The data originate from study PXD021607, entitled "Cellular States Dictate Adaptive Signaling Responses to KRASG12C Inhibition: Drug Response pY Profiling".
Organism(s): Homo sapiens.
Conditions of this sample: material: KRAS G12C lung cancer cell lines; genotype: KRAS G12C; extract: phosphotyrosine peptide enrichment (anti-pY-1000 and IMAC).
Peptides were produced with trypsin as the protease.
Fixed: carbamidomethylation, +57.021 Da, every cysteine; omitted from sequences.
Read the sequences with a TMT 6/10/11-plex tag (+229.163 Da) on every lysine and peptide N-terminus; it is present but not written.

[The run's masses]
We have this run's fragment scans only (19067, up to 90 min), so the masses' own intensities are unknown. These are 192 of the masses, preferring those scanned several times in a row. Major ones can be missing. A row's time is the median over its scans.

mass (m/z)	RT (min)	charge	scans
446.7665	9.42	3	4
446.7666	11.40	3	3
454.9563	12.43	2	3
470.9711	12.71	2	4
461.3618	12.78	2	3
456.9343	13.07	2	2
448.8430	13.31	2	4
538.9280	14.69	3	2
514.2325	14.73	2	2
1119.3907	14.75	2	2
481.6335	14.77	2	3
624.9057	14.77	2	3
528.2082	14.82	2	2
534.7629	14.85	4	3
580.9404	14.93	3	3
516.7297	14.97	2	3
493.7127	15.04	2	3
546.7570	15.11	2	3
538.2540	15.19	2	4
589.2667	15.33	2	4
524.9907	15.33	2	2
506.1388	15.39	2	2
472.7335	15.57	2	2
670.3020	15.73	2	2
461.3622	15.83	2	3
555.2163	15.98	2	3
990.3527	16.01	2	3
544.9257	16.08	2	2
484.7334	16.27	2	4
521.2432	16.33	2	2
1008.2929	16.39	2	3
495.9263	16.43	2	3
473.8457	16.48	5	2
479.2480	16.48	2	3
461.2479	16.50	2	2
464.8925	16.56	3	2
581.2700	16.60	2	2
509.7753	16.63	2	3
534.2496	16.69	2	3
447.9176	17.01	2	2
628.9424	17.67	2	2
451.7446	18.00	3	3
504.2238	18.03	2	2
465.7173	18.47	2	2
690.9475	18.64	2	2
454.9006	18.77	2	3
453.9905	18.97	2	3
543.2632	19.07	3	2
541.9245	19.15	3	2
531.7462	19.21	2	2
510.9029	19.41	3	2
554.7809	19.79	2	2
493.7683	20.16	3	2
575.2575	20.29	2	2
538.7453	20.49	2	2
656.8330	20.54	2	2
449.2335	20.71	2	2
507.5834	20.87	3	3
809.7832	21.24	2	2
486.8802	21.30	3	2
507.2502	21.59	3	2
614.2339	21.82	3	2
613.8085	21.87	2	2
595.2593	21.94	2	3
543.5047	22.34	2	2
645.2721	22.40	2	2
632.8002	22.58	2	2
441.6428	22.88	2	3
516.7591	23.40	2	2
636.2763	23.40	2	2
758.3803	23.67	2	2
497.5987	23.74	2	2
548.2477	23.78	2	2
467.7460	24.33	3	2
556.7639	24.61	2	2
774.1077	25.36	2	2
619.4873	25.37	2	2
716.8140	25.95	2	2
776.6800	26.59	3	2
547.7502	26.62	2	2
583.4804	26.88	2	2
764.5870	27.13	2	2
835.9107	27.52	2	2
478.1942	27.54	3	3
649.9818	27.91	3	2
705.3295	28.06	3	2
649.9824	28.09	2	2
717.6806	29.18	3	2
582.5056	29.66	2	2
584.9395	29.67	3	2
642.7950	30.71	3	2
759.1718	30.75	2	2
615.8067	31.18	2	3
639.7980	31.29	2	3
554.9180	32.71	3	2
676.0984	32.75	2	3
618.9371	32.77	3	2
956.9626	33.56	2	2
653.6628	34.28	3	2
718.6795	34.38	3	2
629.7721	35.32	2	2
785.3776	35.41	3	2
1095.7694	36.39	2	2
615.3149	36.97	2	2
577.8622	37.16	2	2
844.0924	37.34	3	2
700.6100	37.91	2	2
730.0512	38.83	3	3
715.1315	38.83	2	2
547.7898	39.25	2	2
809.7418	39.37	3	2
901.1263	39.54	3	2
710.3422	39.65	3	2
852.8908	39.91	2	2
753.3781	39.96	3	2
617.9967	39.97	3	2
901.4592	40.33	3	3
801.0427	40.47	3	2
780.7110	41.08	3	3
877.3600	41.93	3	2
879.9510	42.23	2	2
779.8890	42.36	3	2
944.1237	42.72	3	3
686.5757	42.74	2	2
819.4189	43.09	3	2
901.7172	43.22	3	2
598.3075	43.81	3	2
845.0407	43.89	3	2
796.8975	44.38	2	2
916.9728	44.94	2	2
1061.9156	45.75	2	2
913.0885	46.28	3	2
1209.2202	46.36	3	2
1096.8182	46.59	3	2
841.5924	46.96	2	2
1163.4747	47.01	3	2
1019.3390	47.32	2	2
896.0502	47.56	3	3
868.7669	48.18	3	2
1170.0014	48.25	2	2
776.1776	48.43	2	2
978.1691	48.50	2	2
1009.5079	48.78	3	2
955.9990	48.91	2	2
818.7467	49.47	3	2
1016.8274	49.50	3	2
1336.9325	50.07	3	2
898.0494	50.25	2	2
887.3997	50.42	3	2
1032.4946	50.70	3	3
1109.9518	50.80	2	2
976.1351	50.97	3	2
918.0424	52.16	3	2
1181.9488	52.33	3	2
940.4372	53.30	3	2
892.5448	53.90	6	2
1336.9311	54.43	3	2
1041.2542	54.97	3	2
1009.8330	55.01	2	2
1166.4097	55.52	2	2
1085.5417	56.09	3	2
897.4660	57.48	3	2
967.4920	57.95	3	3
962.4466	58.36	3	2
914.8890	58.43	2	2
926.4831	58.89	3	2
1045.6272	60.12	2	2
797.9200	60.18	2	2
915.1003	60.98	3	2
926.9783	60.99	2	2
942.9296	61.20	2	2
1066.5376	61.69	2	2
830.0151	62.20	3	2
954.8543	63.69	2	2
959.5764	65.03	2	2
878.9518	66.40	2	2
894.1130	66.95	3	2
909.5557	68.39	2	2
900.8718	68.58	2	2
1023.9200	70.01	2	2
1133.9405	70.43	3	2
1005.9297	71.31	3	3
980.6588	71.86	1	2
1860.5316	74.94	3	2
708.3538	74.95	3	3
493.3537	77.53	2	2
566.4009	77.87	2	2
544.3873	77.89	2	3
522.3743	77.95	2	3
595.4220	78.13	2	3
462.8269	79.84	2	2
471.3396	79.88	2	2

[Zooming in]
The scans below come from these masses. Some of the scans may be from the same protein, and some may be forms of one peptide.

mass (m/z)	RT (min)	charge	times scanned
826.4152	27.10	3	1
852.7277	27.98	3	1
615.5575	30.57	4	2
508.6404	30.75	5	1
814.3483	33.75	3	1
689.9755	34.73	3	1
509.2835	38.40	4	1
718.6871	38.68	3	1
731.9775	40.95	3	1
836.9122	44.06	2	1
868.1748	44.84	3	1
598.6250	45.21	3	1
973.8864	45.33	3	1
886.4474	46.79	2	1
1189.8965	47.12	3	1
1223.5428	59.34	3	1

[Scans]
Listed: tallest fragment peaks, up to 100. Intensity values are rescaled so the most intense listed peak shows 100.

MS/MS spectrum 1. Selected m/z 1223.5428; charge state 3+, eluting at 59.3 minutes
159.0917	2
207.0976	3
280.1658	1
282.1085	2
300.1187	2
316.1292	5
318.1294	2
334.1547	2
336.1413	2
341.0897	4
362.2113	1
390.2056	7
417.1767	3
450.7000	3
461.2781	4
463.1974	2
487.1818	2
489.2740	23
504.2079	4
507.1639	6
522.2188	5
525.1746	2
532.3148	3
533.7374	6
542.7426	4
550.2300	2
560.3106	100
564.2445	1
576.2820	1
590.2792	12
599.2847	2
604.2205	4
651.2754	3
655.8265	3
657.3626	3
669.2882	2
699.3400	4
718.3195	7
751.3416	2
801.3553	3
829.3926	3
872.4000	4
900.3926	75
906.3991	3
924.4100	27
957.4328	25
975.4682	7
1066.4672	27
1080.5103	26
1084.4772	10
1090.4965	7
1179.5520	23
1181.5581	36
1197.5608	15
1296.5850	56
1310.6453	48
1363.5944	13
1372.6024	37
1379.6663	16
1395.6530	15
First choice: CVAPY[Phospho]PSLLSSEDNADDEVDTRPASFWETS as its M+1 isotope, 99%
Assignments: {"b3+": 560.3106, "b5+": 900.3926, "y11+": 1296.5850, "b9+": 1310.6453, "b22++": 1372.6024, "y10+": 1181.5581, "y8+": 924.4100, "b7-H2O+": 1066.4672, "y9+": 1080.5103, "b2+": 489.2740, "b8-H2O+": 1179.5520, "b10-H2O+": 1379.6663, "b8+": 1197.5608, "y12+": 1395.6530, "b22-H2O++": 1363.5944, "b7+": 1084.4772, "int(PASFWE)": 718.3195, "b1+": 390.2056, "int(WE)": 316.1292, "y4+": 522.2188, "a5+": 872.4000, "a2+": 461.2781, "y4-H2O+": 504.2079, "int(PY[Phospho])": 341.0897, "y8-H2O+": 906.3991, "b4+": 657.3626, "y5-H2O+": 651.2754, "int(WET)": 417.1767, "a3+": 532.3148, "y2+": 207.0976, "int(FW)": 334.1547, "int(SFWE)": 550.2300, "imm. W": 159.0917, "int(PY[Phospho]PS)": 525.1746, "int(FWE)": 463.1974, "y3-H2O+": 318.1294, "int(PY[Phospho]PSLL)": 751.3416, "y5+": 669.2882, "y3+": 336.1413, "int(FWET)": 564.2445, "a1+": 362.2113}

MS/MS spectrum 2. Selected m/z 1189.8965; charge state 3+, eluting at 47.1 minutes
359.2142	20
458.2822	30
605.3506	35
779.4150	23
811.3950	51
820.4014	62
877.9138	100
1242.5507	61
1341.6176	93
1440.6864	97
First choice: EVFSSCSSEVVLSGDDEEYQRIY[Phospho]TTK as its M+1 isotope, 40%; else EVFSSCSSEVVLSGDDEEY[Phospho]QRIYTTK as its M+1 isotope, 35%; else EVFSSCSSEVVLSGDDEEYQRIYT[Phospho]TK as its M+1 isotope, 5%; else EVFSSCSSEVVLSGDDEEYQRIYTT[Phospho]K as its M+1 isotope, 5%
Too few site-determining ions to place the modification firmly.
Assignments for the leading candidate: {"y11++": 877.9138, "b11+": 1440.6864, "b10+": 1341.6176, "y10++": 820.4014, "b9+": 1242.5507, "y10-H2O++": 811.3950, "b3+": 605.3506, "b2+": 458.2822, "b5+": 779.4150, "b1+": 359.2142}

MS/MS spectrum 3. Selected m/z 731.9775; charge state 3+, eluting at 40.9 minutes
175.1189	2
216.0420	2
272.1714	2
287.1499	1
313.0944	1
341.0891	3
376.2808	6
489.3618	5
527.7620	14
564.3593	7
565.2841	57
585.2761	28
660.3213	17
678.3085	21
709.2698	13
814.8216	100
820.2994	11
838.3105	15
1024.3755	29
First choice: YGDFRADDADEFGY[Phospho]SR as its M+1 isotope, 90%
Assignments: {"y13++": 814.8216, "b3+": 565.2841, "y8+": 1024.3755, "b8++": 585.2761, "b10++": 678.3085, "y6+": 838.3105, "b7++": 527.7620, "y5+": 709.2698, "y6-H2O+": 820.2994, "y1+": 175.1189, "imm. Y(ph)": 216.0420}

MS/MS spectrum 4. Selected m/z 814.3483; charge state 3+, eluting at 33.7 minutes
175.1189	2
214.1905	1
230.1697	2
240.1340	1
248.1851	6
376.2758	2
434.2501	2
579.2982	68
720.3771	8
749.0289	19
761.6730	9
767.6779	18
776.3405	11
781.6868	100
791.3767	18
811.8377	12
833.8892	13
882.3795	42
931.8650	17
First choice: AYDPDY[Phospho]ERAYS[Phospho]PEYRR as its M+1 isotope, 50%; else AYDPDYERAY[Phospho]S[Phospho]PEYRR as its M+1 isotope, 30%
Too few site-determining ions to place the modification firmly.
Assignments for the leading candidate: {"b3+": 579.2982, "y13-H3PO4++": 882.3795, "b5+": 791.3767, "b11-H3PO4++": 811.8377, "y11-H3PO4++": 776.3405, "y5+": 720.3771, "y1+": 175.1189, "intact tag": 230.1697}

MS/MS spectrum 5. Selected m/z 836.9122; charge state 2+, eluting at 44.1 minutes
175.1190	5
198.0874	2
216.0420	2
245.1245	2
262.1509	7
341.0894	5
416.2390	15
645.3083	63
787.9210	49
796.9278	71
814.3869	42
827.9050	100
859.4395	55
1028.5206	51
First choice: ADNDITPY[Phospho]LVSR, 90%
Assignments: {"precursor-H2O++": 827.9050, "b4+": 645.3083, "b6+": 859.4395, "y8+": 1028.5206, "precursor-H3PO4++": 787.9210, "y6+": 814.3869, "b2+": 416.2390, "y2+": 262.1509, "y1+": 175.1190, "int(PY[Phospho])": 341.0894, "imm. Y(ph)": 216.0420, "y2-NH3+": 245.1245}

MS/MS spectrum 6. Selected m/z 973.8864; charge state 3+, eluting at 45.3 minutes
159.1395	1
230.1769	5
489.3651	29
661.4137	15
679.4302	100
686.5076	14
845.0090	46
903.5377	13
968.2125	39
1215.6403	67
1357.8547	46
First choice: VKGEY[Phospho]DMTVPKLEGDLK as its M+1 isotope, 90%
Assignments: {"y8++": 679.4302, "b15++": 1215.6403, "y8+": 1357.8547, "y11++": 845.0090, "y2+": 489.3651, "y4+": 661.4137, "b2+": 686.5076, "y6+": 903.5377}

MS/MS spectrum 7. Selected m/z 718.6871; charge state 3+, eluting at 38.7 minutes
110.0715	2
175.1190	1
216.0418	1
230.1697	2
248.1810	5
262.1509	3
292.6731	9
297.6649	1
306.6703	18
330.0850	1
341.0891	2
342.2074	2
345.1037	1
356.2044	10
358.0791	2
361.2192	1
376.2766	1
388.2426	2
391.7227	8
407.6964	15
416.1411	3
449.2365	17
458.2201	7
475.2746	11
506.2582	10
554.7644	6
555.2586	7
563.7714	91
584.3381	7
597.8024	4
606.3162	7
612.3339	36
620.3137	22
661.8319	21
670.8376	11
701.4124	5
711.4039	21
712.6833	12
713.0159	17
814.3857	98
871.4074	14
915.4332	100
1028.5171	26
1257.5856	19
Against scan 5, this peptide measures about 481.23 Da heavier. The peaks in common include scan 5's y1+, y2+, y6+ and y8+.
First choice: SASHVADNDITPY[Phospho]LVSR, 99%
Assignments: {"y7+": 915.4332, "y6+": 814.3857, "b9++": 563.7714, "b4+": 612.3339, "y8+": 1028.5171, "b10++": 620.3137, "b11-H2O++": 661.8319, "b5+": 711.4039, "y10+": 1257.5856, "b4++": 306.6703, "b7++": 449.2365, "precursor-NH3+++": 713.0159, "y6++": 407.6964, "precursor-H2O+++": 712.6833, "b3+": 475.2746, "b11++": 670.8376, "b8++": 506.2582, "b5++": 356.2044, "b6++": 391.7227, "b9-NH3++": 555.2586, "a4+": 584.3381, "y7++": 458.2201, "b9-H2O++": 554.7644, "int(ADND)": 416.1411, "y2+": 262.1509, "intact tag": 230.1697, "imm. H": 110.0715, "b2+": 388.2426, "int(PY[Phospho])": 341.0891, "b4-H2O++": 297.6649, "imm. Y(ph)": 216.0418, "int(DND)": 345.1037, "y3+": 361.2192, "y1+": 175.1190}

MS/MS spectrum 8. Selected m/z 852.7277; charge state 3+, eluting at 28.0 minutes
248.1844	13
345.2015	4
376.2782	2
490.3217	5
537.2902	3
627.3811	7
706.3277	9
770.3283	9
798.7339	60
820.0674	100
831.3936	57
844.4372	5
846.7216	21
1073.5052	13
First choice: DM[Oxidation]YDKEY[Phospho]Y[Phospho]SVHNK as its M+1 isotope, 35%; else DM[Oxidation]YDKEYY[Phospho]S[Phospho]VHNK as its M+1 isotope, 25%; else DM[Oxidation]YDKEY[Phospho]YS[Phospho]VHNK as its M+1 isotope, 20%
Too few site-determining ions to place the modification firmly.
Assignments for the leading candidate: {"precursor-NH3+++": 846.7216, "b4+": 770.3283, "b4-CH4SO+": 706.3277, "y3+": 627.3811, "y2+": 490.3217, "b1+": 345.2015, "y1+": 376.2782}

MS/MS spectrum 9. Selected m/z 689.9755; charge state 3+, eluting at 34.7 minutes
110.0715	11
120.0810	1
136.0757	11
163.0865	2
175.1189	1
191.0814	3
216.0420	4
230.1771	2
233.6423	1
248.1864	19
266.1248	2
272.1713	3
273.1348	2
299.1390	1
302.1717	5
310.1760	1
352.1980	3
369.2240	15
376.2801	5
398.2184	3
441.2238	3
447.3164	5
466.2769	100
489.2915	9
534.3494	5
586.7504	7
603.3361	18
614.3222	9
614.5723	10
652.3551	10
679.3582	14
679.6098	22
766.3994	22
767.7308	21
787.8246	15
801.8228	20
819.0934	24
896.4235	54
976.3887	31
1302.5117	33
First choice: STAYEDYY[Phospho]YHPPPR, 70%; else STAYEDY[Phospho]YYHPPPR, 25%
Too few site-determining ions to place the modification firmly.
Assignments for the leading candidate: {"y4+": 466.2769, "b6+": 896.4235, "b8+": 1302.5117, "y6+": 766.3994, "b10++": 801.8228, "y5+": 603.3361, "y3+": 369.2240, "imm. Y": 136.0757, "imm. H": 110.0715, "b4+": 652.3551, "b3+": 489.2915, "y8++": 586.7504, "y5++": 302.1717, "imm. Y(ph)": 216.0420, "y3-NH3+": 352.1980, "y2+": 272.1713, "y1+": 175.1189, "y4++": 233.6423}

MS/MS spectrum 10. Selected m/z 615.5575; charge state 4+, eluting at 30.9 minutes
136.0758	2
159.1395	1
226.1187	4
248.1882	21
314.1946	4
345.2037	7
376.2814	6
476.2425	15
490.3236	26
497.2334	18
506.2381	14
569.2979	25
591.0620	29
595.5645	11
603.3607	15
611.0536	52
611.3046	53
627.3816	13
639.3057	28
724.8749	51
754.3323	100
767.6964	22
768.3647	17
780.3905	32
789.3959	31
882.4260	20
First choice: DMYDKEYY[Phospho]SVHNK, 45%; else DMYDKEY[Phospho]YSVHNK, 40%; else DMYDKEYYS[Phospho]VHNK, 10%
Too few site-determining ions to place the modification firmly.
Assignments for the leading candidate: {"b4+": 754.3323, "precursor-NH3++++": 611.3046, "precursor-H2O++++": 611.0536, "precursor-H3PO4++++": 591.0620, "b3+": 639.3057, "y2+": 490.3236, "y9+++": 569.2979, "b2+": 476.2425, "y3+": 627.3816, "b1+": 345.2037, "y1+": 376.2814, "y3++": 314.1946, "imm. Y": 136.0758}

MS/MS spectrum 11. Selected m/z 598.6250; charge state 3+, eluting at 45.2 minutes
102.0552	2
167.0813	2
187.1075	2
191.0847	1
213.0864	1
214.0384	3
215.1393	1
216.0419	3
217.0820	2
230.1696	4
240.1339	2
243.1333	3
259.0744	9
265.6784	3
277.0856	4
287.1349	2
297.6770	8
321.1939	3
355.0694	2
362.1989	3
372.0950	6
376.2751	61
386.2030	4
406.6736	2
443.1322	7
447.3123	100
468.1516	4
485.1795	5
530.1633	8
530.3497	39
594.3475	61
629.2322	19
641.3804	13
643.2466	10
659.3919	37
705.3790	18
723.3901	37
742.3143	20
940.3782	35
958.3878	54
First choice: no reliable match

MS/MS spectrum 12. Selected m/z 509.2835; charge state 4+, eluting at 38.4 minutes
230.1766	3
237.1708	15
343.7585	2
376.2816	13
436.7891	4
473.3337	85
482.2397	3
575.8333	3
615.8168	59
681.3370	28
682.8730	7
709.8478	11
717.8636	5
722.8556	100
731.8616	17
First choice: VKGEY[Phospho]DMTVPK, 90%
Assignments: {"b8-H2O++": 722.8556, "y2+": 473.3337, "b6++": 615.8168, "b7++": 681.3370, "b8++": 731.8616, "y2++": 237.1708, "y1+": 376.2816, "b4++": 436.7891, "b2++": 343.7585}

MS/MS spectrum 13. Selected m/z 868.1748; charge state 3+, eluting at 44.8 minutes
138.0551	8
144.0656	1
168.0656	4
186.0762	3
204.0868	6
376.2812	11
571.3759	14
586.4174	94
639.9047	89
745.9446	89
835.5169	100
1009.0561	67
First choice: IEIAQKHPDIY[Phospho]AVPIK, 90%
Assignments: {"precursor-H3PO4+++": 835.5169, "y3+": 586.4174, "b9++": 745.9446, "b7++": 639.9047, "b13++": 1009.0561, "b6++": 571.3759, "y1+": 376.2812}

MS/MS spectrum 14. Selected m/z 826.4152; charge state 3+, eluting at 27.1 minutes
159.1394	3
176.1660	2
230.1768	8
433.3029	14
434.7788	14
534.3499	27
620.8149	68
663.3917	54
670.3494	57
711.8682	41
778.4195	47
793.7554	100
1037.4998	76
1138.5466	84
First choice: SKGHY[Phospho]EVTGSDDETGK, 98%
Assignments: {"precursor-H3PO4+++": 793.7554, "y9+": 1138.5466, "y8+": 1037.4998, "b6++": 620.8149, "b7++": 670.3494, "y4+": 663.3917, "y5+": 778.4195, "b8-H2O++": 711.8682, "y3+": 534.3499, "y2+": 433.3029, "b4++": 434.7788}

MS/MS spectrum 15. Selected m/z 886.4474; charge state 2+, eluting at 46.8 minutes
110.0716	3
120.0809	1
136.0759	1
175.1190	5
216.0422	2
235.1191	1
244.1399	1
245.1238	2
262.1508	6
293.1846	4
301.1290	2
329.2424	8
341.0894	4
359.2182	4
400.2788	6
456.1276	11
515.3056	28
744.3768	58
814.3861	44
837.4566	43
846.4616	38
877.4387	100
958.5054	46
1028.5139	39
Relative to scan 5, this peptide measures about 99.07 Da heavier. The peaks in common include that scan's y1+, y2+, y6+ and y8+. Shifted by that mass: scan 5's b2+ to 515.3056 (b3+ here), b4+ to 744.3768 (b5+ here), b6+ to 958.5054 (b7+ here).
First choice: VADNDITPY[Phospho]LVSR, 99%
Assignments: {"precursor-H2O++": 877.4387, "b5+": 744.3768, "b7+": 958.5054, "y6+": 814.3861, "precursor-H3PO4++": 837.4566, "y8+": 1028.5139, "b3+": 515.3056, "b1+": 329.2424, "b2+": 400.2788, "y2+": 262.1508, "y1+": 175.1190, "int(PY[Phospho])": 341.0894, "imm. Y(ph)": 216.0422, "y2-NH3+": 245.1238, "imm. Y": 136.0759, "y2-H2O+": 244.1399}

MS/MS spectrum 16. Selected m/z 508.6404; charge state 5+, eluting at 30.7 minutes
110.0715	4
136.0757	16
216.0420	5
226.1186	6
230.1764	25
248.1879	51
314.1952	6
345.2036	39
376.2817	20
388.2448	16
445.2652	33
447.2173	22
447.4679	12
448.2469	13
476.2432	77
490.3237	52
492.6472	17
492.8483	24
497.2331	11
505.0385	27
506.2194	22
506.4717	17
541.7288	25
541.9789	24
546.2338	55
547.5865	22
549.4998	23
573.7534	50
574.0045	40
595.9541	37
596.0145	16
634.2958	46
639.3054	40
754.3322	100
First choice: DMYDKEY[Phospho]Y[Phospho]SVHNK, 55%; else DMYDKEYY[Phospho]S[Phospho]VHNK, 20%; else DMYDKEY[Phospho]YS[Phospho]VHNK, 20%
Too few site-determining ions to place the modification firmly.
Assignments for the leading candidate: {"b4+": 754.3322, "b2+": 476.2432, "y2+": 490.3237, "y10+++": 634.2958, "b3+": 639.3054, "b1+": 345.2036, "y9+++": 595.9541, "precursor-H2O^5": 505.0385, "y1+": 376.2817, "imm. Y": 136.0757, "a2+": 448.2469, "y3++": 314.1952, "imm. Y(ph)": 216.0420, "imm. H": 110.0715}

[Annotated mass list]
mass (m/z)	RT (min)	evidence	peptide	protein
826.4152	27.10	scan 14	SKGHY[Phospho]EVTGSDDETGK	AHNAK
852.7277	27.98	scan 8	DM[Oxidation]YDKEY[Phospho]Y[Phospho]SVHNK as its M+1 isotope (site uncertain)	MET
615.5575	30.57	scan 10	DMYDKEYY[Phospho]SVHNK (site uncertain)	MET
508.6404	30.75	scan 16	DMYDKEY[Phospho]Y[Phospho]SVHNK (site uncertain)	MET
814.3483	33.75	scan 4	AYDPDY[Phospho]ERAYS[Phospho]PEYRR as its M+1 isotope (site uncertain)	TJP2
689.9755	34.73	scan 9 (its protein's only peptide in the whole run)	STAYEDYY[Phospho]YHPPPR (site uncertain)	HNRNPR (rests on one peptide)
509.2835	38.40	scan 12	VKGEY[Phospho]DMTVPK	AHNAK
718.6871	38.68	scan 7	SASHVADNDITPY[Phospho]LVSR	PRP4K
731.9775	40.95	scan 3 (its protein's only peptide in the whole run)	YGDFRADDADEFGY[Phospho]SR as its M+1 isotope	SND1 (rests on one peptide)
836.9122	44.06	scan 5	ADNDITPY[Phospho]LVSR	PRP4K
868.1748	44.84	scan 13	IEIAQKHPDIY[Phospho]AVPIK	TJP2
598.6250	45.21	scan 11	unassigned	-
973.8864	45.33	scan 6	VKGEY[Phospho]DMTVPKLEGDLK as its M+1 isotope	AHNAK
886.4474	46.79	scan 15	VADNDITPY[Phospho]LVSR	PRP4K
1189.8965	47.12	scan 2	EVFSSCSSEVVLSGDDEEYQRIY[Phospho]TTK as its M+1 isotope (site uncertain)	AHNAK
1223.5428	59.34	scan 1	CVAPY[Phospho]PSLLSSEDNADDEVDTRPASFWETS as its M+1 isotope	MET

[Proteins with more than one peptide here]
- Scans 1, 8, 10 and 16: 2 peptides of Hepatocyte growth factor receptor (MET, P08581). These scans cover residues 1228-1240 and 1361-1390 of its 1390 residues.
- Scans 2, 6, 12 and 14: 4 peptides of Neuroblast differentiation-associated protein AHNAK (AHNAK, Q09666). These scans cover residues 103-128, 960-976 and 5832-5847 of its 5890 residues.
- Scans 4 and 13: 2 peptides of Tight junction protein 2 (TJP2, Q9UDY2). These scans cover residues 256-271 and 1108-1123 of its 1190 residues.
- Scans 5, 7 and 15: 3 peptides of Serine/threonine-protein kinase PRP4 homolog (PRP4K, Q13523). These scans cover residues 837-853 of its 1007 residues.